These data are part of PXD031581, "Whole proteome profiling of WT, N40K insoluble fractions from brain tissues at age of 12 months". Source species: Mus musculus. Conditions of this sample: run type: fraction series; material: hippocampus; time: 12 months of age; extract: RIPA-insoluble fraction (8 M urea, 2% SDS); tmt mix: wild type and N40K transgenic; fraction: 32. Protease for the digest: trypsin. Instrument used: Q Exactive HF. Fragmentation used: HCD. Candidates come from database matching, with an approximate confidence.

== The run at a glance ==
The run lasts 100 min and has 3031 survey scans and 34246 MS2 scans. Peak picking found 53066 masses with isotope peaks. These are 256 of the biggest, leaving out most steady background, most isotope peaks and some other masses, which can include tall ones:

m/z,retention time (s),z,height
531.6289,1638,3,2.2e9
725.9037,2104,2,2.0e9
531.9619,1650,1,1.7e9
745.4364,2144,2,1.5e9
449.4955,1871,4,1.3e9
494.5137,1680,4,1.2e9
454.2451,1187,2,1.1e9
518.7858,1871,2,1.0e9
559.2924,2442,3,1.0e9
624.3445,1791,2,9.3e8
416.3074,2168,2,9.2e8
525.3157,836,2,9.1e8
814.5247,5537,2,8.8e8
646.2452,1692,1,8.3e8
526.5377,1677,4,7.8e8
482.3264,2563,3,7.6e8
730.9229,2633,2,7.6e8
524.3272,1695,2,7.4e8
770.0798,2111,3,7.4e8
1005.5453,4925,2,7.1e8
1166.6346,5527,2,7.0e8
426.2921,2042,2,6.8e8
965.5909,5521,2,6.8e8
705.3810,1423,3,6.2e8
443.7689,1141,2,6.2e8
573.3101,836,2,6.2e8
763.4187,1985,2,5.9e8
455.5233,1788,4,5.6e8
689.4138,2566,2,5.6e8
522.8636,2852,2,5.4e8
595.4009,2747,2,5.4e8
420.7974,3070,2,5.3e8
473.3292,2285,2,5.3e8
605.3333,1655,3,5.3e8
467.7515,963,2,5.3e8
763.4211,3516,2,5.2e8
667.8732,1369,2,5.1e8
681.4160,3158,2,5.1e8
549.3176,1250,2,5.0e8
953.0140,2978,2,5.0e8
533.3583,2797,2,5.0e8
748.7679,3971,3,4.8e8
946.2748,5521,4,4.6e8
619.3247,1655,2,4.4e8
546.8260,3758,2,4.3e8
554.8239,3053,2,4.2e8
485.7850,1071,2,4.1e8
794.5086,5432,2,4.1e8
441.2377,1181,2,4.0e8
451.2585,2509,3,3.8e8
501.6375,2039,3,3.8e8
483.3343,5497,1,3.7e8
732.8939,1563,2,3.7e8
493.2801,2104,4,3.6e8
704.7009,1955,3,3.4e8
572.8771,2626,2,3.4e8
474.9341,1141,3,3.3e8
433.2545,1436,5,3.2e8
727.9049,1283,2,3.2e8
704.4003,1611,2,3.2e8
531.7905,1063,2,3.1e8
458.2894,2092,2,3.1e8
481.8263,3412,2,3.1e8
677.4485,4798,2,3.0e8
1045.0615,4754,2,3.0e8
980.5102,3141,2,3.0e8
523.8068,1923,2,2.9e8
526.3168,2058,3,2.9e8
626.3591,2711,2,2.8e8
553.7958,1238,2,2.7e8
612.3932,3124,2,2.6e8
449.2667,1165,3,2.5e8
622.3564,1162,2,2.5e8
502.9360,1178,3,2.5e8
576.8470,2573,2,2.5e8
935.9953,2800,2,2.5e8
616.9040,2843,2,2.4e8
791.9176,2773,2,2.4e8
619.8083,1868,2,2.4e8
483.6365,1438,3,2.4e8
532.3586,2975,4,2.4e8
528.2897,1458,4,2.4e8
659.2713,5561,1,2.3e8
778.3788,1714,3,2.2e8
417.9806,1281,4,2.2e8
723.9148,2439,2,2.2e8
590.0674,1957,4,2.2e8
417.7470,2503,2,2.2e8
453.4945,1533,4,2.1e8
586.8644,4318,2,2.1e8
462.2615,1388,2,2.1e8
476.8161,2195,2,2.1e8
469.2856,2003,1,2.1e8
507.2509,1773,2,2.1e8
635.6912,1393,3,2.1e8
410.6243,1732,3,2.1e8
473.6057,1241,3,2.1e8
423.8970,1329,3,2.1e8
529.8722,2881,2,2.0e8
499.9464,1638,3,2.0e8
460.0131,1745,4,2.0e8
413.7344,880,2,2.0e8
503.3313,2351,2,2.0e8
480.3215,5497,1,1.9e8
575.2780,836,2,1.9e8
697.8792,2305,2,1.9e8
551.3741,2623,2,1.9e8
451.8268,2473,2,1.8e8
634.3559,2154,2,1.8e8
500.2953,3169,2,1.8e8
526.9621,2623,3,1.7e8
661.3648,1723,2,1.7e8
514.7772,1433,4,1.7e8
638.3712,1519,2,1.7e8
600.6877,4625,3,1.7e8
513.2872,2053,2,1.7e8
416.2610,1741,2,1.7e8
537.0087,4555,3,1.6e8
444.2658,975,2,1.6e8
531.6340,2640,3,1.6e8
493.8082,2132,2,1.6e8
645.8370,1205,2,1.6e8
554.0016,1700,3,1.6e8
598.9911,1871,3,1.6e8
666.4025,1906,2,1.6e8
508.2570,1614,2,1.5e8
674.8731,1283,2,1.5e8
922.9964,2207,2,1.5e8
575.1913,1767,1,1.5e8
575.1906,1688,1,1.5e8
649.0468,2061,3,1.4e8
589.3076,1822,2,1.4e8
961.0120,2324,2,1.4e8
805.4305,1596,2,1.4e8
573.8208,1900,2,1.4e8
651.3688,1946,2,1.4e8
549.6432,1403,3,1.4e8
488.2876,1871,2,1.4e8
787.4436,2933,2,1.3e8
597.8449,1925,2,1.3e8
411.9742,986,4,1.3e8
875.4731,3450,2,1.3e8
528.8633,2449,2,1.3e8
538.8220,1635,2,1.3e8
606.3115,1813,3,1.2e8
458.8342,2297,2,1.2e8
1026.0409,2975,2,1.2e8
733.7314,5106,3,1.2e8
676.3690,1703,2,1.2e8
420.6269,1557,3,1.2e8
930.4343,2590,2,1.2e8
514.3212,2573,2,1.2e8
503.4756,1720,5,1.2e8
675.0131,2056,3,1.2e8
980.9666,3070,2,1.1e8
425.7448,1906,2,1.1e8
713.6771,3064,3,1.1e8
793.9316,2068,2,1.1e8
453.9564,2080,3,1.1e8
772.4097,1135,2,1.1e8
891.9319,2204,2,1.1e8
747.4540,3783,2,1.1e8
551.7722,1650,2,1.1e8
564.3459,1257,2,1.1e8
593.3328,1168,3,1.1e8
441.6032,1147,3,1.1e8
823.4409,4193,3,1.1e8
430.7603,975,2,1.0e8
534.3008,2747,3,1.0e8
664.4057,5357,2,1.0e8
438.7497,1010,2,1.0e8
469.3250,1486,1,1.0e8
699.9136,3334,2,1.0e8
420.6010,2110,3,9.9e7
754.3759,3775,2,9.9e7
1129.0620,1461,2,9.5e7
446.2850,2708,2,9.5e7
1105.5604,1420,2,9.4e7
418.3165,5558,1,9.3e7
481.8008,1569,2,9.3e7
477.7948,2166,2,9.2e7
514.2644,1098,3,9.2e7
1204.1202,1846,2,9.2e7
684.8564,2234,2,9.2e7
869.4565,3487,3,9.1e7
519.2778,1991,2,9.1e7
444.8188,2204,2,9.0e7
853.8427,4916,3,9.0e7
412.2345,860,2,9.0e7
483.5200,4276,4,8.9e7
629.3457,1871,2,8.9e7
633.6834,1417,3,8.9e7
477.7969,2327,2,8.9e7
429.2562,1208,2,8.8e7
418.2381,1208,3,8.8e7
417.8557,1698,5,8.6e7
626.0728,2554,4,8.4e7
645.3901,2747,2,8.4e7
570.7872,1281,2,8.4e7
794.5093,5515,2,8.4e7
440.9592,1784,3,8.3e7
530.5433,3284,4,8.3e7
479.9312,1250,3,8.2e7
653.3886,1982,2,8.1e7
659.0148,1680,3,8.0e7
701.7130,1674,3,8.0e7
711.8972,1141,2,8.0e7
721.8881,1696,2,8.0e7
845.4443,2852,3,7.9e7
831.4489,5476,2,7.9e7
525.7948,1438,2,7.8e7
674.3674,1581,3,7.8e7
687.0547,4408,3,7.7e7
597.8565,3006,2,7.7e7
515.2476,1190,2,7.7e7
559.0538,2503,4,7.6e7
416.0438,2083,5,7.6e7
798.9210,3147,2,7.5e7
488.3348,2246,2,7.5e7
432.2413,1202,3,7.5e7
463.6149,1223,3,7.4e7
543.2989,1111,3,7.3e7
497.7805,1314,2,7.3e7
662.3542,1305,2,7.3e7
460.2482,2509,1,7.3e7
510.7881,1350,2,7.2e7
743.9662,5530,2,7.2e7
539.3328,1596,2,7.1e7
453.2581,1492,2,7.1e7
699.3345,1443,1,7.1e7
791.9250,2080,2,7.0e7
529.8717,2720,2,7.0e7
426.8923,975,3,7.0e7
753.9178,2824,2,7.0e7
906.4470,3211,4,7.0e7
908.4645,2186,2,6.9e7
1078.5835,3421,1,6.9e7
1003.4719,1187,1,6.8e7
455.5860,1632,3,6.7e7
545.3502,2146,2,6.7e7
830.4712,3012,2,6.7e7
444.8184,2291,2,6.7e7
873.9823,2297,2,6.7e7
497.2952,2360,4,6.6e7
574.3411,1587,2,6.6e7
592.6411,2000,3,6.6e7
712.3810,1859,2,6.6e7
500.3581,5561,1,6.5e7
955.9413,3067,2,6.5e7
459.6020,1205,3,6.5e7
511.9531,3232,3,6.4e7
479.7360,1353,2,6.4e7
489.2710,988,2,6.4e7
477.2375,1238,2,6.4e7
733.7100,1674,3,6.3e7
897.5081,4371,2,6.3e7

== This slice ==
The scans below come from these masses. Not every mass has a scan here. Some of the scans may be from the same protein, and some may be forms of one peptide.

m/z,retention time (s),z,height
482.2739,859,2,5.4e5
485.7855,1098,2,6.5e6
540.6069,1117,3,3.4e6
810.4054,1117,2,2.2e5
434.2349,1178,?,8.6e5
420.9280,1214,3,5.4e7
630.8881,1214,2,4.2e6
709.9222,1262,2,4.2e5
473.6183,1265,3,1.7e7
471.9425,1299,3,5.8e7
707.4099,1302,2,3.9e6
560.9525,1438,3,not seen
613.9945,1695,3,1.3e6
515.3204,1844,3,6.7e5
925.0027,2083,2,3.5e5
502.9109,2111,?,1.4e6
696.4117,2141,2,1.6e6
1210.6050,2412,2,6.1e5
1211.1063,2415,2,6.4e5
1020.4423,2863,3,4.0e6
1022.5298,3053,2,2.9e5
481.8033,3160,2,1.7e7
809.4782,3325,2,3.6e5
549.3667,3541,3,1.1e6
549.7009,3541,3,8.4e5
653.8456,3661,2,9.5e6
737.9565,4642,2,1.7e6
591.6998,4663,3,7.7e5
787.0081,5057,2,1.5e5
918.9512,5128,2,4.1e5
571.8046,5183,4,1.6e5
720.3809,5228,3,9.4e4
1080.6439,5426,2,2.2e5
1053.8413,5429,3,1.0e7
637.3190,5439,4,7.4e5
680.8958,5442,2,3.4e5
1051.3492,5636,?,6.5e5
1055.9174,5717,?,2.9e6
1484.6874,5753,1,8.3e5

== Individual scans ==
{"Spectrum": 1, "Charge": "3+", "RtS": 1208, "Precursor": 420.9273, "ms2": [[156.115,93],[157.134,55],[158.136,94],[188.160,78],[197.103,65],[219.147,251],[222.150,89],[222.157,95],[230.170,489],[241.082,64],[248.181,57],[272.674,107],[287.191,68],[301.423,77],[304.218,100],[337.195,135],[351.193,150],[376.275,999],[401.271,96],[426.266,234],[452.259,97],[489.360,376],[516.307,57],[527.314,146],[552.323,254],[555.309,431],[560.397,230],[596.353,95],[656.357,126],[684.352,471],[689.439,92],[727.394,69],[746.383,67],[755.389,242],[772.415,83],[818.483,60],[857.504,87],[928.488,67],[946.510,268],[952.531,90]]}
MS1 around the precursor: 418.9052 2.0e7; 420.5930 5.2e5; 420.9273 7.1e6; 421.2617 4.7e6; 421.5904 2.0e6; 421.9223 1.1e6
Possible identities:
- (+229.16)-GREEAIK(+229.16): confident
Source protein: Myosin-11 (Myh11, O08638)
Peak assignments: 376.275: y1 +K(+229.16), 489.360: y2 +I, 560.397: y3 +A, 689.439: y4 +E, 818.483: y5 +E, 287.191: b1 +(+229.16)-G, 222.150: b2++ +R, 351.193: b4++ +EE, 772.415: b5 +A, 426.266: b2-NH3, 555.309: b3-NH3, 684.352: b4-NH3, 755.389: b5-NH3, 230.170: intact tag

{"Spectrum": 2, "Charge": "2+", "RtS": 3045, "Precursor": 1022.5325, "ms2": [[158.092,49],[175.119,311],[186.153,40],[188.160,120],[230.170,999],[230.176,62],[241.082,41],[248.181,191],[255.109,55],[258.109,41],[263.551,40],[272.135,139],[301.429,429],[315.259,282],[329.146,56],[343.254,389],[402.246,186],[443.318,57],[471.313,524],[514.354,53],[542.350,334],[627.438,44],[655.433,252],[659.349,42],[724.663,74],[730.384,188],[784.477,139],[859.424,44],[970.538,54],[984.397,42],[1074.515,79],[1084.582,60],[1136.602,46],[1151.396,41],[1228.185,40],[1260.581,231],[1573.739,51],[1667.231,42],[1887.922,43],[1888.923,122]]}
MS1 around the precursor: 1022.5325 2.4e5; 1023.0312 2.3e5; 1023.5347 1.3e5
Possible identities:
- (+229.16)-LQALEGENTEAQELNR: confident
Source protein: FYVE and coiled-coil domain-containing protein 1 (Fyco1, Q8VDC1)
Peak assignments: 175.119: y1 +R, 402.246: y3 +LN, 659.349: y5 +QE, 730.384: y6 +A, 859.424: y7 +E, 1074.515: y9 +NT, 1260.581: y11 +GE, 1573.739: y14 +ALE, 343.254: b1 +(+229.16)-L, 471.313: b2 +Q, 542.350: b3 +A, 655.433: b4 +L, 784.477: b5 +E, 970.538: b7 +GE, 1084.582: b8 +N, 158.092: y1-NH3, 272.135: y2-NH3, 315.259: a1, 443.318: a2, 514.354: a3, 627.438: a4, 258.109: internal-QE, 329.146: internal-EAQ, 230.170: intact tag

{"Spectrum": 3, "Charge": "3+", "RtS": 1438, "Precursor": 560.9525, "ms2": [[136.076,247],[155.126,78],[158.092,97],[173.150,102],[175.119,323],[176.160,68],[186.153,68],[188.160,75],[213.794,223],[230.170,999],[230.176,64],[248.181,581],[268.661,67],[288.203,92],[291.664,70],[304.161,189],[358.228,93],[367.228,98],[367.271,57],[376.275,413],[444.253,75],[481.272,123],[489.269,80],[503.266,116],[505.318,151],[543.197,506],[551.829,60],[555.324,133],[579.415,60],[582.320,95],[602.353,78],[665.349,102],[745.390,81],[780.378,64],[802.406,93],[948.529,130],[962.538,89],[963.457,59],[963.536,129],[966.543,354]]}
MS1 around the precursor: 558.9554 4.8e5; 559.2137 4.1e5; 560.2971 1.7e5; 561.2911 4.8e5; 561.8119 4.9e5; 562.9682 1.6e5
Possible identities:
- (+229.16)-HNTYGVDC(+57.02)EK(+229.16): confident
Source protein: Laminin subunit gamma-1 (Lamc1, P02468)
Peak assignments: 376.275: y1 +K(+229.16), 505.318: y2 +E, 665.349: y3 +C(+57.02), 780.378: y4 +D, 367.228: b1 +(+229.16)-H, 481.272: b2 +N, 582.320: b3 +T, 291.664: b3++, 745.390: b4 +Y, 802.406: b5 +G, 136.076: imm Y, 230.170: intact tag

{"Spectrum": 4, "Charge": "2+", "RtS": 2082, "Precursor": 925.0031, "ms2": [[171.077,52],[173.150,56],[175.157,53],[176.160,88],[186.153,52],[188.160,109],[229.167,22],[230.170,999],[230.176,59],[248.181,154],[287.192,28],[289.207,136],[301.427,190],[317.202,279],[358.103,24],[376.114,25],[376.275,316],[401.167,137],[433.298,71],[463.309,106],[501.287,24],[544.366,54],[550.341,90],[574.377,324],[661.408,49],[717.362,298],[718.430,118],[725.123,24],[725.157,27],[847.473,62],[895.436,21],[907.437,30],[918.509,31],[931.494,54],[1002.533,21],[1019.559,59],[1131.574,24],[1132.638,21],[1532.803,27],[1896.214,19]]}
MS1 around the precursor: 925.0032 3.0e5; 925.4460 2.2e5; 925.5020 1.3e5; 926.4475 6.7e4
Possible identities:
- (+229.16)-SPSTDITAEGSPTK(+229.16): confident
Source protein: Potassium voltage-gated channel subfamily KQT member 5 (Kcnq5, Q9JK45)
Peak assignments: 376.275: y1 +K(+229.16), 574.377: y3 +PT, 661.408: y4 +S, 718.430: y5 +G, 847.473: y6 +E, 918.509: y7 +A, 1019.559: y8 +T, 1132.638: y9 +I, 1532.803: y13, 317.202: b1 +(+229.16)-S, 501.287: b3 +PS, 717.362: b5 +TD, 931.494: b7 +IT, 1002.533: b8 +A, 1131.574: b9 +E, 289.207: a1, 401.167: internal-PSTD, 230.170: intact tag

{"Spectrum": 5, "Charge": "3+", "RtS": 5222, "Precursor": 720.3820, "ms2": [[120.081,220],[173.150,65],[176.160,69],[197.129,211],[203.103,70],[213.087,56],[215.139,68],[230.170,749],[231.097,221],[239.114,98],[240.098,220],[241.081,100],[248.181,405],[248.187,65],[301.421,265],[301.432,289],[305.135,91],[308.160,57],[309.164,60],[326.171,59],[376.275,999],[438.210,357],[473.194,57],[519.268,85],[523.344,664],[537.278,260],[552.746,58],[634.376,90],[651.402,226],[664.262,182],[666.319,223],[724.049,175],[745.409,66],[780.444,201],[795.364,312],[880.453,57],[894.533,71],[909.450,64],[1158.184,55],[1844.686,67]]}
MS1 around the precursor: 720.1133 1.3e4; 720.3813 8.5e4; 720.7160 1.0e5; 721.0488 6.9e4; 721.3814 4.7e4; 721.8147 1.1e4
Possible identities:
- HTQAVEELTEQLEQFK(+229.16): confident
Source protein: Myosin-11 (Myh11, O08638)
Peak assignments: 376.275: y1 +K(+229.16), 523.344: y2 +F, 651.402: y3 +Q, 780.444: y4 +E, 239.114: b2 +HT, 438.210: b4 +QA, 537.278: b5 +V, 666.319: b6 +E, 795.364: b7 +E, 634.376: y3-NH3, 519.268: b5-H2O, 197.129: internal-LT-H2O, 203.103: internal-TE-CO, 213.087: internal-TE-H2O, 215.139: internal-LT, 231.097: internal-TE, 120.081: imm F, 230.170: intact tag

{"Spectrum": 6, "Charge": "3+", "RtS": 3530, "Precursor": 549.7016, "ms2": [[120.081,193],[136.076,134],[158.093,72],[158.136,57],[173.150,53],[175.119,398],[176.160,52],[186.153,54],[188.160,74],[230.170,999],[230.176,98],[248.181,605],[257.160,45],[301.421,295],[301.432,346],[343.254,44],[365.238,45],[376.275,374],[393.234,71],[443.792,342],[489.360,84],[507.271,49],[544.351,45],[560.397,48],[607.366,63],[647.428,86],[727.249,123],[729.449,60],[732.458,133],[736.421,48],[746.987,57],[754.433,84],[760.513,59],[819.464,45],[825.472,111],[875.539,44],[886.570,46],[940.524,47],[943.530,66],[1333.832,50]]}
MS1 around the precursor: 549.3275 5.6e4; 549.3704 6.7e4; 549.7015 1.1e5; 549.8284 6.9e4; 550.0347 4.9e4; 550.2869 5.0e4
Possible identities:
- (+229.16)-AK(+229.16)LDISAIK(+229.16) picked at isotope +1: confident
Source protein: Inactive phospholipase C-like protein 1 (Plcl1, Q3USB7)
Peak assignments: 376.275: y1 +K(+229.16), 489.360: y2 +I, 560.397: y3 +A, 647.428: y4 +S, 760.513: y5 +I, 875.539: y6 +D, 886.570: b4, 443.792: b4++, 230.170: intact tag

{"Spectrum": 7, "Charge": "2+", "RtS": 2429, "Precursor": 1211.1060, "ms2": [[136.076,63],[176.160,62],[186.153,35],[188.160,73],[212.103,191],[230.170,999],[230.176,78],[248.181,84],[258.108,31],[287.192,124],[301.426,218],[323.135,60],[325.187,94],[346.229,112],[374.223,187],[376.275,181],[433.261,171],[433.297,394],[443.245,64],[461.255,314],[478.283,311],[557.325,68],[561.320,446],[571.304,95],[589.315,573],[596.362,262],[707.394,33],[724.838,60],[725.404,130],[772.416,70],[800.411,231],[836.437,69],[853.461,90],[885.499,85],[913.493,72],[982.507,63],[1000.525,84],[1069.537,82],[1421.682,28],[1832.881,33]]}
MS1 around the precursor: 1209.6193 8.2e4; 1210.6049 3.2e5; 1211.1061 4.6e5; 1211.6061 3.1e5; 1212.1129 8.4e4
Possible identities:
- (+229.16)-GSSQPNLSTSYSEQEYGK(+229.16) picked at isotope +1: confident
Source protein: Epsin-2 (Epn2, Q8CHU3)
Peak assignments: 376.275: y1 +K(+229.16), 433.297: y2 +G, 596.362: y3 +Y, 725.404: y4 +E, 853.461: y5 +Q, 982.507: y6 +E, 1069.537: y7 +S, 287.192: b1 +(+229.16)-G, 374.223: b2 +S, 461.255: b3 +S, 589.315: b4 +Q, 800.411: b6 +PN, 913.493: b7 +L, 1000.525: b8 +S, 707.394: y4-H2O, 836.437: y5-NH3, 443.245: b3-H2O, 571.304: b4-H2O, 1421.682: b12-NH3, 346.229: a2, 433.261: a3, 561.320: a4, 772.416: a6, 885.499: a7, 212.103: internal-PN, 258.108: internal-EQ, 325.187: internal-PNL, 136.076: imm Y, 230.170: intact tag

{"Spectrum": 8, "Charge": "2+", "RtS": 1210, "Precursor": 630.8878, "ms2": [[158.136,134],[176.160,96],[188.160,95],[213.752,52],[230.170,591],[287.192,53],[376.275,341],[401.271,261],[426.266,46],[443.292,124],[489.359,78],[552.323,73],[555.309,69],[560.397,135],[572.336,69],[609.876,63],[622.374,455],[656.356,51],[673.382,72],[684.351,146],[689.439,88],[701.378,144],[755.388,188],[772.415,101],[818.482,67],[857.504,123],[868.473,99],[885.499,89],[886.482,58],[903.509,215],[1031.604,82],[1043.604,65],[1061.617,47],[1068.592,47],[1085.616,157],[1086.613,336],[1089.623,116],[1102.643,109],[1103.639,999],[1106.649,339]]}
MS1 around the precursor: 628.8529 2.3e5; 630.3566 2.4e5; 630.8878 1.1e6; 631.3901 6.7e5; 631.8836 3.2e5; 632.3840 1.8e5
The same neutral mass as scan 1, in a different charge state and at about the same time. Recurring here: that scan's b1, b5, y1, y2, y3, y4 and y5.
Possible identities:
- (+229.16)-GREEAIK(+229.16): confident
Source protein: Myosin-11 (Myh11, O08638)
Peak assignments: 376.275: y1 +K(+229.16), 489.359: y2 +I, 560.397: y3 +A, 689.439: y4 +E, 818.482: y5 +E, 287.192: b1 +(+229.16)-G, 443.292: b2 +R, 572.336: b3 +E, 701.378: b4 +E, 772.415: b5 +A, 885.499: b6 +I, 426.266: b2-NH3, 555.309: b3-NH3, 684.351: b4-NH3, 755.388: b5-NH3, 868.473: b6-NH3, 673.382: a4, 857.504: a6, 622.374: parent-NH3++, 230.170: intact tag

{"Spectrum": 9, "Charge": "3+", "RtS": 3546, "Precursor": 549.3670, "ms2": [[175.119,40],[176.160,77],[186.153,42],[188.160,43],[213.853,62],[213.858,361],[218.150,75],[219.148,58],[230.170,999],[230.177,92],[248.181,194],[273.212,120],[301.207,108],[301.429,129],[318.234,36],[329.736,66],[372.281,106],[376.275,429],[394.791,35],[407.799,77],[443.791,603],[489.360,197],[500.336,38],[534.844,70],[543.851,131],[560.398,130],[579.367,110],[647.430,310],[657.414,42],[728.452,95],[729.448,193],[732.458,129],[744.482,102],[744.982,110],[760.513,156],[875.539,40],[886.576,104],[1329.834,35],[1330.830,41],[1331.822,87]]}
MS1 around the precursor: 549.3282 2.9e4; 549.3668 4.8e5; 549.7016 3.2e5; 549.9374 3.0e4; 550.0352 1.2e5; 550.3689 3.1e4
Possible identities:
- (+229.16)-AK(+229.16)LDISAIK(+229.16): confident
Source protein: Inactive phospholipase C-like protein 1 (Plcl1, Q3USB7)
Peak assignments: 376.275: y1 +K(+229.16), 489.360: y2 +I, 560.398: y3 +A, 647.430: y4 +S, 760.513: y5 +I, 875.539: y6 +D, 301.207: b1 +(+229.16)-A, 329.736: b2++ +K(+229.16), 886.576: b4 +LD, 443.791: b4++, 500.336: b5++ +I, 543.851: b6++ +S, 579.367: b7++ +A, 534.844: b6-H2O++, 273.212: a1, 230.170: intact tag

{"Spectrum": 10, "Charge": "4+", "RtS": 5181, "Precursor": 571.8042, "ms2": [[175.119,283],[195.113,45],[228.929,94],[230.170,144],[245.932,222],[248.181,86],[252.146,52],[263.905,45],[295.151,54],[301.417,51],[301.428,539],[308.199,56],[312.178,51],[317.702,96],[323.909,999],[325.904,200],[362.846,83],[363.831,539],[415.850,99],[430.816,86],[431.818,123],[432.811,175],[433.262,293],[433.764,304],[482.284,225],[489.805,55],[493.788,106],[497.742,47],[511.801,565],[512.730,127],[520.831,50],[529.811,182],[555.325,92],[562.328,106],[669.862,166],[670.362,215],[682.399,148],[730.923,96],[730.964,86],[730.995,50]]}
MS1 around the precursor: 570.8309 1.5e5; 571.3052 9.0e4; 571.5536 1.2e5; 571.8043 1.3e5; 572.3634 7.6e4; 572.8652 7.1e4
Possible identities:
- (+229.16)-K(+229.16)YDLMNDMMSLGIHR picked at isotope +2: confident
Source protein: 2-methoxy-6-polyprenyl-1,4-benzoquinol methylase, mitochondrial (Coq5, Q9CXI0)
Peak assignments: 175.119: y1 +R, 312.178: y2 +H, 482.284: y4 +GI, 682.399: y6 +SL, 433.262: b3++ +(+229.16)-K(+229.16)YD, 489.805: b4++ +L, 555.325: b5++ +M, 669.862: b7++ +ND, 295.151: y2-NH3, 230.170: intact tag, 433.764: b3++ M+1, 670.362: b7++ M+1

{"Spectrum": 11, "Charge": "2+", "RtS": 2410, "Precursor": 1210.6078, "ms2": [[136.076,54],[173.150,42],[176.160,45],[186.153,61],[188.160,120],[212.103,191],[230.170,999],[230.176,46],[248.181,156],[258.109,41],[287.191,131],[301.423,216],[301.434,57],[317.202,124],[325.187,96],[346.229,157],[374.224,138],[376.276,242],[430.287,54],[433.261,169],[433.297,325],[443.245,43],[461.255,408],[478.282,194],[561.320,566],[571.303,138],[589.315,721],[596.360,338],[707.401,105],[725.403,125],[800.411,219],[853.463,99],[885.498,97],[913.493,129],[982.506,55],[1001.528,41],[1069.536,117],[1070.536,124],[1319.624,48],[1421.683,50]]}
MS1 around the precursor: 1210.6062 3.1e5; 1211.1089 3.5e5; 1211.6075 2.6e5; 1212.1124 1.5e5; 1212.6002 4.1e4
Possible identities:
- (+229.16)-GSSQPNLSTSYSEQEYGK(+229.16): confident
Source protein: Epsin-2 (Epn2, Q8CHU3)
Peak assignments: 376.276: y1 +K(+229.16), 433.297: y2 +G, 596.360: y3 +Y, 725.403: y4 +E, 853.463: y5 +Q, 982.506: y6 +E, 1069.536: y7 +S, 1319.624: y9 +SY, 287.191: b1 +(+229.16)-G, 374.224: b2 +S, 461.255: b3 +S, 589.315: b4 +Q, 800.411: b6 +PN, 913.493: b7 +L, 443.245: b3-H2O, 571.303: b4-H2O, 1421.683: b12-NH3, 346.229: a2, 433.261: a3, 561.320: a4, 885.498: a7, 212.103: internal-PN, 258.109: internal-EQ, 325.187: internal-PNL, 136.076: imm Y, 230.170: intact tag, 1070.536: y7 M+1

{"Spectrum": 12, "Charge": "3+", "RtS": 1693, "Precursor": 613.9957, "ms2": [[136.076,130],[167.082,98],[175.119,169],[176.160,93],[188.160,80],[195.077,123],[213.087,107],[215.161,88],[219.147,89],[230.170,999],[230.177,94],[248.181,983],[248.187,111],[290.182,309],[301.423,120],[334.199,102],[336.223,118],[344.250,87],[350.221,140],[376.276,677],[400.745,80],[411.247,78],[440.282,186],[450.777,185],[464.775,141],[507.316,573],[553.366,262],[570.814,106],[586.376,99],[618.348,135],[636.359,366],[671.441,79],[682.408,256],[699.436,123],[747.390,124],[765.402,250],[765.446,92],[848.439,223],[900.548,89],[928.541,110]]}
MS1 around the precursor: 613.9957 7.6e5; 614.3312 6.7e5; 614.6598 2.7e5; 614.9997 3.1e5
Possible identities:
- (+229.16)-RALETQM(+15.99)EEMK(+229.16): confident
Source protein: Myosin-11 (Myh11, O08638)
Peak assignments: 376.276: y1 +K(+229.16), 507.316: y2 +M, 636.359: y3 +E, 765.402: y4 +E, 699.436: b4, 350.221: b4++, 400.745: b5++ +T, 928.541: b6 +Q, 464.775: b6++, 618.348: y3-H2O, 747.390: y4-H2O, 848.439: y5-CH4SO, 440.282: b2-NH3, 553.366: b3-NH3, 682.408: b4-NH3, 671.441: a4, 900.548: a6, 230.170: intact tag

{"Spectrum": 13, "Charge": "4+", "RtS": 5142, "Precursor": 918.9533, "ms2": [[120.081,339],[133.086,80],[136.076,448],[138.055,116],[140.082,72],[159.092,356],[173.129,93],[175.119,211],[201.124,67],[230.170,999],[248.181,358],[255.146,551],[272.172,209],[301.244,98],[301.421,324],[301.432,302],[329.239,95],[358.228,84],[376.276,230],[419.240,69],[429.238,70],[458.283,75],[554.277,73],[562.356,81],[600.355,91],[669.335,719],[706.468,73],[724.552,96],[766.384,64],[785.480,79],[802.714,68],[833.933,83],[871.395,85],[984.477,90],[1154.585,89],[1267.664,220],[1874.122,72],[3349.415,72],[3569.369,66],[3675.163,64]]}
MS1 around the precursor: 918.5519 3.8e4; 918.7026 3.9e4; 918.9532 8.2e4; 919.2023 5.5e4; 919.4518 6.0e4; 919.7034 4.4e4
Possible identities:
- (+229.16)-VEQRDGSEASLEWSSDRQDIAVISDSYFPR picked at isotope +1: probable
Source protein: Laminin subunit gamma-1 (Lamc1, P02468)
Peak assignments: 175.119: y1 +R, 272.172: y2 +P, 419.240: y3 +F, 669.335: y5 +SY, 871.395: y7 +SD, 984.477: y8 +I, 1154.585: y10 +AV, 1267.664: y11 +I, 833.933: y14++ +RQD, 329.239: b1 +(+229.16)-V, 458.283: b2 +E, 429.238: b5++ +QRD, 255.146: y2-NH3, 301.244: a1, 173.129: internal-SL-CO, 201.124: internal-SL, 120.081: imm F, 136.076: imm Y, 159.092: imm W, 230.170: intact tag

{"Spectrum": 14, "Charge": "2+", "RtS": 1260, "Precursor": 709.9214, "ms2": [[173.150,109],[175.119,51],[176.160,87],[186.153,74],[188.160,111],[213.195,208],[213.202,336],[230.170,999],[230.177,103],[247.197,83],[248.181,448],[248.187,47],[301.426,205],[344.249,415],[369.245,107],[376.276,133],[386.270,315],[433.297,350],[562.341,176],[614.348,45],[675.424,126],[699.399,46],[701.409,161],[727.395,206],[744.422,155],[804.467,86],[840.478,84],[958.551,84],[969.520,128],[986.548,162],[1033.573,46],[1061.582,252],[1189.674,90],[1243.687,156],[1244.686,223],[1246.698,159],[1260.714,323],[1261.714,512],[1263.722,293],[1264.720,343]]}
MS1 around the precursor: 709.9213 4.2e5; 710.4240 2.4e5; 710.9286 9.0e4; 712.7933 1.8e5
Possible identities:
- (+229.16)-RQTEIEGK(+229.16): confident
Source protein: PALM2-AKAP2 fusion protein (Pakap, O54931)
Peak assignments: 376.276: y1 +K(+229.16), 433.297: y2 +G, 562.341: y3 +E, 675.424: y4 +I, 804.467: y5 +E, 1033.573: y7 +QT, 386.270: b1 +(+229.16)-R, 744.422: b4 +QTE, 986.548: b6 +IE, 727.395: b4-NH3, 840.478: b5-NH3, 969.520: b6-NH3, 958.551: a6, 701.409: parent-NH3++, 230.170: intact tag

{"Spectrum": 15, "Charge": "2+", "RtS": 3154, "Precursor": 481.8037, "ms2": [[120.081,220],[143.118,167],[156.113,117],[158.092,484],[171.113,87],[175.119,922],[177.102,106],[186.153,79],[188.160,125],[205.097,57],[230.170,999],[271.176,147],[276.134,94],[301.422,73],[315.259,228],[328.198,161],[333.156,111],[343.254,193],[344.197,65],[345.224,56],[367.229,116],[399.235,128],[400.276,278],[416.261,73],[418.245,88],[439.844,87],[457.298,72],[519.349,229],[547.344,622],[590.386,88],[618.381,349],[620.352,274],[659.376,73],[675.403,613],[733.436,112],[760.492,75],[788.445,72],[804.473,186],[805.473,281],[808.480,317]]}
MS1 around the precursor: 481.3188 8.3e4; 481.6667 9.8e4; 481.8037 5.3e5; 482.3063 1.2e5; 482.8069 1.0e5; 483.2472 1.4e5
Possible identities:
- (+229.16)-LGFAGLR: confident
Source protein: Chronophin (Pdxp, P60487)
Peak assignments: 175.119: y1 +R, 345.224: y3 +GL, 416.261: y4 +A, 620.352: y6 +GF, 343.254: b1 +(+229.16)-L, 400.276: b2 +G, 547.344: b3 +F, 618.381: b4 +A, 675.403: b5 +G, 158.092: y1-NH3, 271.176: y2-NH3, 328.198: y3-NH3, 399.235: y4-NH3, 315.259: a1, 519.349: a3, 590.386: a4, 143.118: internal-GL-CO, 171.113: internal-GL, 177.102: internal-GF-CO, 205.097: internal-GF, 276.134: internal-GFA, 333.156: internal-GFAG, 120.081: imm F, 230.170: intact tag

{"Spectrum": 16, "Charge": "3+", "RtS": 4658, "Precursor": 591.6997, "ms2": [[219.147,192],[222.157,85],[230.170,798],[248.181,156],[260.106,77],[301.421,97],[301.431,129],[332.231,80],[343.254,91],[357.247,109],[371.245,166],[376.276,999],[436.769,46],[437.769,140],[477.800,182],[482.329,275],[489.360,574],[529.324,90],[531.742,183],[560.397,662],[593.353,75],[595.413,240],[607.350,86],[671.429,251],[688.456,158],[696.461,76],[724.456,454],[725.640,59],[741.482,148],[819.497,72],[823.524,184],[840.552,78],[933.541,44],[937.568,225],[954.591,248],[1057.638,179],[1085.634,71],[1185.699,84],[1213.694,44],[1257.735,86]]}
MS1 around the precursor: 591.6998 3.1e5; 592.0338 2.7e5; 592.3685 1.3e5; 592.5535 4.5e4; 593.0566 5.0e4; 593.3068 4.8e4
Possible identities:
- (+229.16)-LRLEVNMQALK(+229.16): confident
Source protein: Myosin-11 (Myh11, O08638)
Peak assignments: 376.276: y1 +K(+229.16), 489.360: y2 +L, 560.397: y3 +A, 688.456: y4 +Q, 819.497: y5 +M, 933.541: y6 +N, 343.254: b1 +(+229.16)-L, 741.482: b4 +RLE, 371.245: b4++, 840.552: b5 +V, 954.591: b6 +N, 477.800: b6++, 1085.634: b7 +M, 1213.694: b8 +Q, 607.350: b8++, 671.429: y4-NH3, 482.329: b2-NH3, 595.413: b3-NH3, 724.456: b4-NH3, 823.524: b5-NH3, 937.568: b6-NH3, 1057.638: a7, 1185.699: a8, 260.106: internal-MQ, 230.170: intact tag

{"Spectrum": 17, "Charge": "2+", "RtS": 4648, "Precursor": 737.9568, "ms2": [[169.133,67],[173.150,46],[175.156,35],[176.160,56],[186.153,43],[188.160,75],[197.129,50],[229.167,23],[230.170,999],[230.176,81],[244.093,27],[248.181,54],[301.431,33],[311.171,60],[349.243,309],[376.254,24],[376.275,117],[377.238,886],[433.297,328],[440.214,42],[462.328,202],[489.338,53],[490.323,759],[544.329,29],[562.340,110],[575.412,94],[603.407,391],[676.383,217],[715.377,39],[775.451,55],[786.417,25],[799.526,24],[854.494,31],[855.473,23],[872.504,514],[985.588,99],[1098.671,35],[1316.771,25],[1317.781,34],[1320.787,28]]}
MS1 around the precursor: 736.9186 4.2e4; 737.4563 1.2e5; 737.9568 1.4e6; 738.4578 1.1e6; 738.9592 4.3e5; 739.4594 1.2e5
Possible identities:
- (+229.16)-FILPVNEGK(+229.16): confident
Source protein: Ribosome maturation protein SBDS (Sbds, P70122)
Peak assignments: 376.275: y1 +K(+229.16), 433.297: y2 +G, 562.340: y3 +E, 676.383: y4 +N, 775.451: y5 +V, 872.504: y6 +P, 985.588: y7 +L, 1098.671: y8 +I, 377.238: b1 +(+229.16)-F, 490.323: b2 +I, 603.407: b3 +L, 799.526: b5 +PV, 544.329: y3-H2O, 854.494: y6-H2O, 855.473: y6-NH3, 349.243: a1, 462.328: a2, 575.412: a3, 169.133: internal-PV-CO, 197.129: internal-PV, 244.093: internal-NE, 311.171: internal-PVN, 440.214: internal-PVNE, 230.170: intact tag

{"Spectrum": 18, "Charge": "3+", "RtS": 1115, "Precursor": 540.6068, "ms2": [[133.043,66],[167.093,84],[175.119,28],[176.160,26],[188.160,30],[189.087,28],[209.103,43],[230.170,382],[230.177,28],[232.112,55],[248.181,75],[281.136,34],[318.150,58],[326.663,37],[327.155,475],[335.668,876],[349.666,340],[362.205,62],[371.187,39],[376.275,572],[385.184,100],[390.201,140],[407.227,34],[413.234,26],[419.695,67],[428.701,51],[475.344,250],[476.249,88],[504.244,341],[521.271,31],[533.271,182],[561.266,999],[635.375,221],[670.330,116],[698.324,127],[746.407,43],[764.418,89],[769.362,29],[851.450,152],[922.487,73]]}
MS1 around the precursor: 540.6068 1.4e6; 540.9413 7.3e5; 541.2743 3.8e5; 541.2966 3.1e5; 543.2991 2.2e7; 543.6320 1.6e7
Possible identities:
- (+229.16)-C(+57.02)NGHASEC(+57.02)VK(+229.16): confident
Source protein: Laminin subunit gamma-1 (Lamc1, P02468)
Peak assignments: 376.275: y1 +K(+229.16), 475.344: y2 +V, 635.375: y3 +C(+57.02), 764.418: y4 +E, 851.450: y5 +S, 922.487: y6 +A, 390.201: b1 +(+229.16)-C(+57.02), 504.244: b2 +N, 561.266: b3 +G, 698.324: b4 +H, 349.666: b4++, 769.362: b5 +A, 385.184: b5++, 428.701: b6++ +S, 746.407: y4-H2O, 521.271: y7-H2O++, 419.695: b6-H2O++, 362.205: a1, 476.249: a2, 533.271: a3, 670.330: a4, 209.103: internal-HA, 133.043: imm C(cam), 230.170: intact tag

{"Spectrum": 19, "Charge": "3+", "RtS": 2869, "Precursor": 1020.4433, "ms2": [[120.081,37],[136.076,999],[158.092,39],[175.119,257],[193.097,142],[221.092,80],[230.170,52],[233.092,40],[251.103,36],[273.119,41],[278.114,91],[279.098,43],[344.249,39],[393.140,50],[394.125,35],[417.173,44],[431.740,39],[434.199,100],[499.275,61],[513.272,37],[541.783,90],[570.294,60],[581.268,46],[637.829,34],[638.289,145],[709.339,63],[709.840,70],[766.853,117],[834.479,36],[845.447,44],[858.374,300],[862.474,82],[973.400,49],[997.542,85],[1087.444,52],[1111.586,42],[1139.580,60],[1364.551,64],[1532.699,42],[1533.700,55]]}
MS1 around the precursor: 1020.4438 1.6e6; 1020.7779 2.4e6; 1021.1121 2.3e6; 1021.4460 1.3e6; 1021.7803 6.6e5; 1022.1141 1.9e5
Possible identities:
- (+229.16)-R(+14.02)GAYGGGYGGYDDYGGYNDGYGFGSDR: likely
Source protein: Heterogeneous nuclear ribonucleoprotein H2 (Hnrnph2, P70333), if the peptide is right
Peak assignments: 175.119: y1 +R, 434.199: y4 +GSD, 581.268: y5 +F, 638.289: y6 +G, 858.374: y8 +GY, 973.400: y9 +D, 1087.444: y10 +N, 1364.551: y13 +GGY, 862.474: b7, 431.740: b7++, 513.272: b8++ +Y, 541.783: b9++ +G, 1139.580: b10 +G, 570.294: b10++, 709.339: b12++ +YD, 1532.699: b13 +D, 766.853: b13++, 158.092: y1-NH3, 273.119: y2-NH3, 417.173: y4-NH3, 845.447: b7-NH3, 834.479: a7, 1111.586: a10, 193.097: internal-YG-CO, 221.092: internal-YG, 251.103: internal-YD-CO, 278.114: internal-YN, 279.098: internal-YD, 393.140: internal-YND, 394.125: internal-YDD, 120.081: imm F, 136.076: imm Y, 230.170: intact tag, 709.840: b12++ M+1, 1533.700: b13 M+1

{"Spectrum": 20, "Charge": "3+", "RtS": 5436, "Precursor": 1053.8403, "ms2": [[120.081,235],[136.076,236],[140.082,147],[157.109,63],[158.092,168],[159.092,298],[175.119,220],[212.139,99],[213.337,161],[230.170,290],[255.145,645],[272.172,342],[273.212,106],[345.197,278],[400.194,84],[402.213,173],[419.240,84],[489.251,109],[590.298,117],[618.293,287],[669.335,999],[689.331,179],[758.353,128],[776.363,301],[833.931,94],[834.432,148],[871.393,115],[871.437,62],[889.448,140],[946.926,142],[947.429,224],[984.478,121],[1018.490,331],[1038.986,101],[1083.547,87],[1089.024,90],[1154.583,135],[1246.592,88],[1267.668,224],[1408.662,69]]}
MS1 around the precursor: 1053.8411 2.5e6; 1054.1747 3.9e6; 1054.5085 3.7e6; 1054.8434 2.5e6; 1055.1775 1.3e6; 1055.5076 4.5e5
Possible identities:
- (+229.16)-DGSEASLEWSSDRQDIAVISDSYFPR: confident
Source protein: Laminin subunit gamma-1 (Lamc1, P02468)
Peak assignments: 175.119: y1 +R, 272.172: y2 +P, 419.240: y3 +F, 669.335: y5 +SY, 871.393: y7 +SD, 984.478: y8 +I, 1083.547: y9 +V, 1154.583: y10 +A, 1267.668: y11 +I, 833.931: y14++ +RQD, 345.197: b1 +(+229.16)-D, 489.251: b3 +GS, 618.293: b4 +E, 689.331: b5 +A, 776.363: b6 +S, 889.448: b7 +L, 1018.490: b8 +E, 946.926: b15++, 1038.986: b17++ +IA, 157.109: y1-H2O, 158.092: y1-NH3, 255.145: y2-NH3, 758.353: b6-H2O, 871.437: b7-H2O, 590.298: a4, 400.194: internal-DRQ, 120.081: imm F, 136.076: imm Y, 159.092: imm W, 230.170: intact tag, 834.432: y14++ M+1, 947.429: b15++ M+1

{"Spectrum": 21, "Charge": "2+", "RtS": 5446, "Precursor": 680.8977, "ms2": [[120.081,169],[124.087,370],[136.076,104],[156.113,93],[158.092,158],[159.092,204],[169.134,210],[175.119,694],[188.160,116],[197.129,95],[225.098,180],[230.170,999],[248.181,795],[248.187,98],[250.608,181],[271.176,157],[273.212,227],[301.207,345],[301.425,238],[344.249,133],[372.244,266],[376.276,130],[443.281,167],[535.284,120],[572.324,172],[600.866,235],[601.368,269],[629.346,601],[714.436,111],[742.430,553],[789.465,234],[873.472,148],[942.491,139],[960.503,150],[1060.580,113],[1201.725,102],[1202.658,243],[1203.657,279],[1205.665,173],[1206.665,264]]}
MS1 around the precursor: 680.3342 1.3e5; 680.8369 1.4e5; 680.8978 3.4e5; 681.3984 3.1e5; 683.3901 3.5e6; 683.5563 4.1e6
Possible identities:
- (+229.16)-AAAEGLMSLLR: confident
Source protein: Cell division cycle protein 27 homolog (Cdc27, A2A6Q5)
Peak assignments: 175.119: y1 +R, 789.465: y7, 1060.580: y10 +AAE, 301.207: b1 +(+229.16)-A, 372.244: b2 +A, 443.281: b3 +A, 572.324: b4 +E, 629.346: b5 +G, 742.430: b6 +L, 873.472: b7 +M, 960.503: b8 +S, 158.092: y1-NH3, 271.176: y2-NH3, 714.436: y6-H2O, 942.491: b8-H2O, 273.212: a1, 344.249: a2, 230.170: intact tag

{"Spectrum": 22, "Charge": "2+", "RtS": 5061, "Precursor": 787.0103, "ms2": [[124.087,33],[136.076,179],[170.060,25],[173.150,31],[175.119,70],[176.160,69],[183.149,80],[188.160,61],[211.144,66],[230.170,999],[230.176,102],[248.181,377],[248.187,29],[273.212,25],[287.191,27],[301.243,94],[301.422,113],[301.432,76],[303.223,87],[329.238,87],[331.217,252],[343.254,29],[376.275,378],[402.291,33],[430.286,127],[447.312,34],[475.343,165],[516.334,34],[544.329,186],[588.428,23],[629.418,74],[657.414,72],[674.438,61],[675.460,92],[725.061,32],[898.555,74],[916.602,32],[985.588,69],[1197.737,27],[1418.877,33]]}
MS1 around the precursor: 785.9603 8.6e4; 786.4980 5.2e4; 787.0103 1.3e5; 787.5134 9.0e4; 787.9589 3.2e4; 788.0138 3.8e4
Possible identities:
- (+229.16)-TVNLQLSLVK(+229.16): confident
Source protein: URB2 ribosome biogenesis 2 homolog (S. cerevisiae) (Urb2, E9Q7L1)
Peak assignments: 376.275: y1 +K(+229.16), 475.343: y2 +V, 588.428: y3 +L, 675.460: y4 +S, 916.602: y6 +QL, 331.217: b1 +(+229.16)-T, 430.286: b2 +V, 544.329: b3 +N, 657.414: b4 +L, 898.555: b6 +QL, 985.588: b7 +S, 1197.737: b9 +LV, 303.223: a1, 402.291: a2, 516.334: a3, 629.418: a4, 230.170: intact tag

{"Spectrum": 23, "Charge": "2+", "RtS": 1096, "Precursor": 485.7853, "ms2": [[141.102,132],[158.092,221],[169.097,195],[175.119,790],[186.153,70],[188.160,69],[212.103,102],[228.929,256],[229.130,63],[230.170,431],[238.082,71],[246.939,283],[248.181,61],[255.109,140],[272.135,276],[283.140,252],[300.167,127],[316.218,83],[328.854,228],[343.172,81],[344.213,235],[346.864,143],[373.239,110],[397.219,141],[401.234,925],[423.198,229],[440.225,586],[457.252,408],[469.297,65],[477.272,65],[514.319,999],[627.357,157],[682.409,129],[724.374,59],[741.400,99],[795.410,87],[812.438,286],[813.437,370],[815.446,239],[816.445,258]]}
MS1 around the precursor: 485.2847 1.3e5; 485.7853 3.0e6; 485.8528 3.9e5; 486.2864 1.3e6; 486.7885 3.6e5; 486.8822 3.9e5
Possible identities:
- (+229.16)-NGIPANR: confident
Source protein: Acyl-protein thioesterase 2 (Lypla2, Q9WTL7)
Peak assignments: 175.119: y1 +R, 457.252: y4 +PAN, 229.130: y4++, 627.357: y6 +GI, 344.213: b1 +(+229.16)-N, 401.234: b2 +G, 514.319: b3 +I, 682.409: b5 +PA, 158.092: y1-NH3, 272.135: y2-NH3, 343.172: y3-NH3, 440.225: y4-NH3, 316.218: a1, 373.239: a2, 477.272: parent-NH3++, 141.102: internal-PA-CO, 169.097: internal-PA, 283.140: internal-PAN, 230.170: intact tag

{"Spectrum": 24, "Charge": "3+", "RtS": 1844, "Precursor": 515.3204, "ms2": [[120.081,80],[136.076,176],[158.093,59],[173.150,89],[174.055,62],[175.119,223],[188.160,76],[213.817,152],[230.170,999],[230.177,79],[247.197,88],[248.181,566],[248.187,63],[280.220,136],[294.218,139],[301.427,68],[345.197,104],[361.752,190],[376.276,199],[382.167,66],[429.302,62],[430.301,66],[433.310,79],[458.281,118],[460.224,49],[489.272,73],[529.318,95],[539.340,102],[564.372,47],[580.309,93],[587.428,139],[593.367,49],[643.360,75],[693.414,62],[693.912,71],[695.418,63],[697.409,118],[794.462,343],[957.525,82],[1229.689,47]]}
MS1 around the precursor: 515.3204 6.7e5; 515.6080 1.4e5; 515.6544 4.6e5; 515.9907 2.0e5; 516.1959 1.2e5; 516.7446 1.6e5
Possible identities:
- (+229.16)-K(+229.16)YPGTYK(+229.16): confident
Source protein: Mitogen-activated protein kinase kinase kinase 13 (Map3k13, Q1HKZ5)
Peak assignments: 376.276: y1 +K(+229.16), 539.340: y2 +Y, 697.409: y4 +GT, 794.462: y5 +P, 957.525: y6 +Y, 587.428: b1 +(+229.16)-K(+229.16), 294.218: b1++, 136.076: imm Y, 230.170: intact tag

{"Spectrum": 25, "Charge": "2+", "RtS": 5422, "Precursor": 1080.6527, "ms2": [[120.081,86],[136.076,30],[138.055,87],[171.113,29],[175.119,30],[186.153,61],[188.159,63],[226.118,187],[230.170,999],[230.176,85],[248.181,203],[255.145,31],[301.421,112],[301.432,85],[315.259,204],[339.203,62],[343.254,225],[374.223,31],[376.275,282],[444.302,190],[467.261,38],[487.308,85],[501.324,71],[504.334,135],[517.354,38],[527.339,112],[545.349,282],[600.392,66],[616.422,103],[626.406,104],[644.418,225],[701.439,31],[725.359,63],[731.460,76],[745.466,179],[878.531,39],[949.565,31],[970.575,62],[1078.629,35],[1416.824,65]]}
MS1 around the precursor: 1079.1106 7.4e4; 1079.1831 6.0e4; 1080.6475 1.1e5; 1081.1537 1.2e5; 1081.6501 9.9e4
Possible identities:
- (+229.16)-ITTVTPQIQAFNLQK(+229.16): probable
Source protein: Cell division cycle protein 27 homolog (Cdc27, A2A6Q5)
Peak assignments: 376.275: y1 +K(+229.16), 504.334: y2 +Q, 731.460: y4 +NL, 878.531: y5 +F, 949.565: y6 +A, 343.254: b1 +(+229.16)-I, 444.302: b2 +T, 545.349: b3 +T, 644.418: b4 +V, 745.466: b5 +T, 970.575: b7 +PQ, 487.308: y2-NH3, 600.392: y3-NH3, 527.339: b3-H2O, 626.406: b4-H2O, 315.259: a1, 517.354: a3, 616.422: a4, 226.118: internal-PQ, 339.203: internal-PQI, 467.261: internal-PQIQ, 120.081: imm F, 230.170: intact tag

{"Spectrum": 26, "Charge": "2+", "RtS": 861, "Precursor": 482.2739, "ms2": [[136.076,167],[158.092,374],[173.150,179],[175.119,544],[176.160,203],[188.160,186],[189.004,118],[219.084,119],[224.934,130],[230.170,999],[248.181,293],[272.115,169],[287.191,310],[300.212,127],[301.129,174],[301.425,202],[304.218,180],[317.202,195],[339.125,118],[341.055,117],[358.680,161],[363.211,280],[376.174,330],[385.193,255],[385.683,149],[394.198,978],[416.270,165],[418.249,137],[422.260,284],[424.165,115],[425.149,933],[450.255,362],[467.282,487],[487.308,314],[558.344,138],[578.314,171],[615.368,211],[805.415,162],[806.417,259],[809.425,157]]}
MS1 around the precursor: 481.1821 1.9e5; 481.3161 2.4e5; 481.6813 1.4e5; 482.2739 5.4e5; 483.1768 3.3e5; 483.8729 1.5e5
Possible identities:
- (+229.16)-SVAAGSSR: confident
Source protein: E3 ubiquitin-protein ligase TRIP12 (Trip12, G5E870)
Peak assignments: 175.119: y1 +R, 317.202: b1 +(+229.16)-S, 416.270: b2 +V, 487.308: b3 +A, 558.344: b4 +A, 615.368: b5 +G, 158.092: y1-NH3, 230.170: intact tag

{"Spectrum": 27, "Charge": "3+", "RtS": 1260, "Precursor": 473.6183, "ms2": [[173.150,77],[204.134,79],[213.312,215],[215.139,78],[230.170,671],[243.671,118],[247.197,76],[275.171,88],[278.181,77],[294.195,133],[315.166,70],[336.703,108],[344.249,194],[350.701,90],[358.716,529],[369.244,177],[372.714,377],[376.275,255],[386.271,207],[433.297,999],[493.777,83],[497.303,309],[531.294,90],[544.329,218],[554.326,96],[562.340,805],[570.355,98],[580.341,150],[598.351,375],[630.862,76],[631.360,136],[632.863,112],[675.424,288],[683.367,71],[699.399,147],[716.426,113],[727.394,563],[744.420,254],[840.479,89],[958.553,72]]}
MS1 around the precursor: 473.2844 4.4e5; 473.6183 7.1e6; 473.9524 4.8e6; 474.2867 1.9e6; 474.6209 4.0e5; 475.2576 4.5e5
Same neutral mass as scan 14, at another charge and at about the same time. Recurring here: scan 14's b1, b4, y1, y2, y3 and y4.
Possible identities:
- (+229.16)-RQTEIEGK(+229.16): confident
Source protein: PALM2-AKAP2 fusion protein (Pakap, O54931)
Peak assignments: 376.275: y1 +K(+229.16), 433.297: y2 +G, 562.340: y3 +E, 675.424: y4 +I, 386.271: b1 +(+229.16)-R, 744.420: b4 +QTE, 372.714: b4++, 493.777: b6++ +IE, 544.329: y3-H2O, 497.303: b2-NH3, 598.351: b3-NH3, 727.394: b4-NH3, 840.479: b5-NH3, 716.426: a4, 230.170: intact tag

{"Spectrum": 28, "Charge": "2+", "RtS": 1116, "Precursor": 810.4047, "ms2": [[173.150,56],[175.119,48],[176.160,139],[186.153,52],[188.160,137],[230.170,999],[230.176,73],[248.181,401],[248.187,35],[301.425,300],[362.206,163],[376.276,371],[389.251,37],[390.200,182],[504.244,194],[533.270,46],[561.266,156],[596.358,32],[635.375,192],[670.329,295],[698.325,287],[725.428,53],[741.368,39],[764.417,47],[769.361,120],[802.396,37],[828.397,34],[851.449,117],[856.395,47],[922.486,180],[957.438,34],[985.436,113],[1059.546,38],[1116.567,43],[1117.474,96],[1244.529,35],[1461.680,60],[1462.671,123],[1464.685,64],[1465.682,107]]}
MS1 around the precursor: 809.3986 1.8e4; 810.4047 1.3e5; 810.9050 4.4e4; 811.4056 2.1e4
Same neutral mass as scan 18, at another charge and at about the same time. The peaks in common include that scan's b3, b4, b5, y1, y3, y4, y5 and y6.
Possible identities:
- (+229.16)-C(+57.02)NGHASEC(+57.02)VK(+229.16): confident
Source protein: Laminin subunit gamma-1 (Lamc1, P02468)
Peak assignments: 376.276: y1 +K(+229.16), 635.375: y3 +C(+57.02)V, 764.417: y4 +E, 851.449: y5 +S, 922.486: y6 +A, 1059.546: y7 +H, 1116.567: y8 +G, 390.200: b1 +(+229.16)-C(+57.02), 504.244: b2 +N, 561.266: b3 +G, 698.325: b4 +H, 769.361: b5 +A, 856.395: b6 +S, 985.436: b7 +E, 1244.529: b9 +C(+57.02)V, 362.206: a1, 533.270: a3, 670.329: a4, 741.368: a5, 828.397: a6, 957.438: a7, 230.170: intact tag

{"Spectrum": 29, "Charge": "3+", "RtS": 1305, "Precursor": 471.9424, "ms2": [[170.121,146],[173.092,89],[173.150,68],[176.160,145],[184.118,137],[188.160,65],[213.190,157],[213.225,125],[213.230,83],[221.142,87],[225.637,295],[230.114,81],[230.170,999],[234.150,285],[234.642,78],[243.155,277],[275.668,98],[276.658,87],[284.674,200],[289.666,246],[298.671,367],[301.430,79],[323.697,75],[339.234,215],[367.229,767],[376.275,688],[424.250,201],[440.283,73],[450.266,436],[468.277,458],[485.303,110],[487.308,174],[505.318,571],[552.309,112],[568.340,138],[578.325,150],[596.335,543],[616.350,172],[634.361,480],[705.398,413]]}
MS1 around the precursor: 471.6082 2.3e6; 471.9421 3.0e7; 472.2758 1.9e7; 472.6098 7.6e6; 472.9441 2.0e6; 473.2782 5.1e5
Possible identities:
- (+229.16)-HTQLAEEK(+229.16): confident
Source protein: Myosin-11 (Myh11, O08638)
Peak assignments: 376.275: y1 +K(+229.16), 505.318: y2 +E, 634.361: y3 +E, 705.398: y4 +A, 367.229: b1 +(+229.16)-H, 184.118: b1++, 468.277: b2 +T, 234.642: b2++, 596.335: b3 +Q, 298.671: b3++, 487.308: y2-H2O, 616.350: y3-H2O, 450.266: b2-H2O, 225.637: b2-H2O++, 578.325: b3-H2O, 289.666: b3-H2O++, 339.234: a1, 440.283: a2, 568.340: a3, 230.114: internal-TQ, 230.170: intact tag

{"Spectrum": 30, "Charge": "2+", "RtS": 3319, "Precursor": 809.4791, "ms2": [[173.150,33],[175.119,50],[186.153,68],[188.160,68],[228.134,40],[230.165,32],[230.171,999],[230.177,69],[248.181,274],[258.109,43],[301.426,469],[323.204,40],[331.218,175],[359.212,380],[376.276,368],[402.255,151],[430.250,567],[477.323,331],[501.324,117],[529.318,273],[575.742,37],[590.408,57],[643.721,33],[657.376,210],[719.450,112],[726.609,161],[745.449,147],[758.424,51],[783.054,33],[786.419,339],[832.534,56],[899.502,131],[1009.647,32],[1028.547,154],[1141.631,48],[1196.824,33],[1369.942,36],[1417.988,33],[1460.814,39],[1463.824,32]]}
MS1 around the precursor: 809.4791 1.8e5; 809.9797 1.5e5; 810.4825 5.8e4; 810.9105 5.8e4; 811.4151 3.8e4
Possible identities:
- (+229.16)-EAVQELEITK(+229.16): confident
Source protein: FYVE and coiled-coil domain-containing protein 1 (Fyco1, Q8VDC1)
Peak assignments: 376.276: y1 +K(+229.16), 477.323: y2 +T, 590.408: y3 +I, 719.450: y4 +E, 832.534: y5 +L, 359.212: b1 +(+229.16)-E, 430.250: b2 +A, 529.318: b3 +V, 657.376: b4 +Q, 786.419: b5 +E, 899.502: b6 +L, 1028.547: b7 +E, 1141.631: b8 +I, 331.218: a1, 402.255: a2, 501.324: a3, 758.424: a5, 228.134: internal-VQ, 258.109: internal-QE, 230.171: intact tag

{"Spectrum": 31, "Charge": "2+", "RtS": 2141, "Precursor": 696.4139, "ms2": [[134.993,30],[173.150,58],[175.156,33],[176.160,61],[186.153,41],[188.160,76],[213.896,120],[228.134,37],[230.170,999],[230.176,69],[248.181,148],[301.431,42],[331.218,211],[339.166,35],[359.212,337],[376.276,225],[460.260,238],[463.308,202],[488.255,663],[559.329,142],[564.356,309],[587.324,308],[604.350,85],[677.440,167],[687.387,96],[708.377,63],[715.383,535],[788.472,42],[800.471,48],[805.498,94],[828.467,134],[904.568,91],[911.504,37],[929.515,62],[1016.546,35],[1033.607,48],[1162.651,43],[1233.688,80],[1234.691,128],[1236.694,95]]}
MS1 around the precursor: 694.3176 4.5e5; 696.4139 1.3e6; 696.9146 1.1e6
Possible identities:
- (+229.16)-EEVQLTSK(+229.16): confident
Source protein: Stalled ribosome sensor GCN1 (Gcn1, E9PVA8)
Peak assignments: 376.276: y1 +K(+229.16), 463.308: y2 +S, 564.356: y3 +T, 677.440: y4 +L, 805.498: y5 +Q, 904.568: y6 +V, 1033.607: y7 +E, 359.212: b1 +(+229.16)-E, 488.255: b2 +E, 587.324: b3 +V, 715.383: b4 +Q, 828.467: b5 +L, 929.515: b6 +T, 1016.546: b7 +S, 788.472: y5-NH3, 911.504: b6-H2O, 331.218: a1, 460.260: a2, 559.329: a3, 687.387: a4, 800.471: a5, 228.134: internal-VQ, 230.170: intact tag

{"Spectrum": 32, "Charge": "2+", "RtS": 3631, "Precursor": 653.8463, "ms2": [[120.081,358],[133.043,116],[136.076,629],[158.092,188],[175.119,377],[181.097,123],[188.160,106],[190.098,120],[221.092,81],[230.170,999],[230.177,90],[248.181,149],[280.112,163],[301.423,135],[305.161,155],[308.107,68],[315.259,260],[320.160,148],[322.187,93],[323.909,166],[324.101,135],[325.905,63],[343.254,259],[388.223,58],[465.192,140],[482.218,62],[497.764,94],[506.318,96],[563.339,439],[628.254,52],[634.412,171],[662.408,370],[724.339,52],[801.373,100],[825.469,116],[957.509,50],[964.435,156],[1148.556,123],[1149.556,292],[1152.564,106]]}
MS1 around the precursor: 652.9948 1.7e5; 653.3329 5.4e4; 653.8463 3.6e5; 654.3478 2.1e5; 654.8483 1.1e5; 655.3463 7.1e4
Possible identities:
- (+229.16)-LYGVYC(+57.02)FR: confident
Source protein: Hyaluronan and proteoglycan link protein 1 (Hapln1, Q9QUP5)
Peak assignments: 175.119: y1 +R, 322.187: y2 +F, 482.218: y3 +C(+57.02), 801.373: y6 +GVY, 964.435: y7 +Y, 343.254: b1 +(+229.16)-L, 506.318: b2 +Y, 563.339: b3 +G, 662.408: b4 +V, 825.469: b5 +Y, 158.092: y1-NH3, 305.161: y2-NH3, 465.192: y3-NH3, 628.254: y4-NH3, 315.259: a1, 634.412: a4, 221.092: internal-YG, 280.112: internal-C(+57.02)F-CO, 308.107: internal-C(+57.02)F, 320.160: internal-YGV, 324.101: internal-YC(+57.02), 120.081: imm F, 133.043: imm C(cam), 136.076: imm Y, 230.170: intact tag

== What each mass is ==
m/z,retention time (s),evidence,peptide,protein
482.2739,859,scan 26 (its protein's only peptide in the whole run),(+229.16)-SVAAGSSR,Trip12 (rests on one peptide)
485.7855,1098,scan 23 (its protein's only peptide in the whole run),(+229.16)-NGIPANR,Lypla2 (rests on one peptide)
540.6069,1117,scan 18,(+229.16)-C(+57.02)NGHASEC(+57.02)VK(+229.16),Lamc1
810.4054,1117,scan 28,(+229.16)-C(+57.02)NGHASEC(+57.02)VK(+229.16),Lamc1
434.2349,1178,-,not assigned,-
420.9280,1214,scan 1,(+229.16)-GREEAIK(+229.16),Myh11
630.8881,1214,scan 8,(+229.16)-GREEAIK(+229.16),Myh11
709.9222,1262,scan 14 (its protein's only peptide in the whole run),(+229.16)-RQTEIEGK(+229.16),Pakap (rests on one peptide)
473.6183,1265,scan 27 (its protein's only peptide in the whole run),(+229.16)-RQTEIEGK(+229.16),Pakap (rests on one peptide)
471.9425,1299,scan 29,(+229.16)-HTQLAEEK(+229.16),Myh11
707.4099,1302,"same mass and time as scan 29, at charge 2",(+229.16)-HTQLAEEK(+229.16),Myh11
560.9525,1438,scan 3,(+229.16)-HNTYGVDC(+57.02)EK(+229.16),Lamc1
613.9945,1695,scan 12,(+229.16)-RALETQM(+15.99)EEMK(+229.16),Myh11
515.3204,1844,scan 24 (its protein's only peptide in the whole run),(+229.16)-K(+229.16)YPGTYK(+229.16),Map3k13 (rests on one peptide)
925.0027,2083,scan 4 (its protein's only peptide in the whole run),(+229.16)-SPSTDITAEGSPTK(+229.16),Kcnq5 (rests on one peptide)
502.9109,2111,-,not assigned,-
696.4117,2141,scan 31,(+229.16)-EEVQLTSK(+229.16),Gcn1
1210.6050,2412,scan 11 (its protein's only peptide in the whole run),(+229.16)-GSSQPNLSTSYSEQEYGK(+229.16),Epn2 (rests on one peptide)
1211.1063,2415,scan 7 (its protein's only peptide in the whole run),(+229.16)-GSSQPNLSTSYSEQEYGK(+229.16) picked at isotope +1,Epn2 (rests on one peptide)
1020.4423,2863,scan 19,(+229.16)-R(+14.02)GAYGGGYGGYDDYGGYNDGYGFGSDR (uncertain),"Hnrnph2, if the peptide is right"
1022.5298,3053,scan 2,(+229.16)-LQALEGENTEAQELNR,Fyco1
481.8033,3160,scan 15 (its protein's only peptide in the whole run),(+229.16)-LGFAGLR,Pdxp (rests on one peptide)
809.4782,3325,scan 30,(+229.16)-EAVQELEITK(+229.16),Fyco1
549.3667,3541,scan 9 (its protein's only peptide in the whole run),(+229.16)-AK(+229.16)LDISAIK(+229.16),Plcl1 (rests on one peptide)
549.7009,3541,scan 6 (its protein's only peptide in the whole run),(+229.16)-AK(+229.16)LDISAIK(+229.16) picked at isotope +1,Plcl1 (rests on one peptide)
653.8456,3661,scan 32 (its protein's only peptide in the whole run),(+229.16)-LYGVYC(+57.02)FR,Hapln1 (rests on one peptide)
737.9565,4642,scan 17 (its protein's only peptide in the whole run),(+229.16)-FILPVNEGK(+229.16),Sbds (rests on one peptide)
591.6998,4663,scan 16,(+229.16)-LRLEVNMQALK(+229.16),Myh11
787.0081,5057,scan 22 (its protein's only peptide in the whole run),(+229.16)-TVNLQLSLVK(+229.16),Urb2 (rests on one peptide)
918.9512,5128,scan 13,(+229.16)-VEQRDGSEASLEWSSDRQDIAVISDSYFPR picked at isotope +1,Lamc1
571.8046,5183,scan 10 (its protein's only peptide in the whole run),(+229.16)-K(+229.16)YDLMNDMMSLGIHR picked at isotope +2,Coq5 (rests on one peptide)
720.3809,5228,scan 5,HTQAVEELTEQLEQFK(+229.16),Myh11
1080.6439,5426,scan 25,(+229.16)-ITTVTPQIQAFNLQK(+229.16),Cdc27
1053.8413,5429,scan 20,(+229.16)-DGSEASLEWSSDRQDIAVISDSYFPR,Lamc1
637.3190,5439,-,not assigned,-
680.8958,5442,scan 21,(+229.16)-AAAEGLMSLLR,Cdc27
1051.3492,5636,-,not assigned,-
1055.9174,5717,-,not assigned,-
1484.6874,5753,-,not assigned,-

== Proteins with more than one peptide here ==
- Scans 1, 5, 8, 12, 16 and 29: 5 peptides of Myosin-11 (Myh11, O08638). These scans cover residues 882-889, 1201-1216, 1535-1545, 1563-1573 and 1639-1645 of its 1972 residues.
- Scans 2 and 30: 2 peptides of FYVE and coiled-coil domain-containing protein 1 (Fyco1, Q8VDC1). These scans cover residues 398-413 and 1003-1012 of its 1437 residues.
- Scans 3, 13, 18, 20 and 28: 4 peptides of Laminin subunit gamma-1 (Lamc1, P02468). These scans cover residues 286-295, 307-316 and 526-555 of its 1607 residues.
- Scans 21 and 25: 2 peptides of Cell division cycle protein 27 homolog (Cdc27, A2A6Q5). These scans cover residues 443-468 of its 825 residues.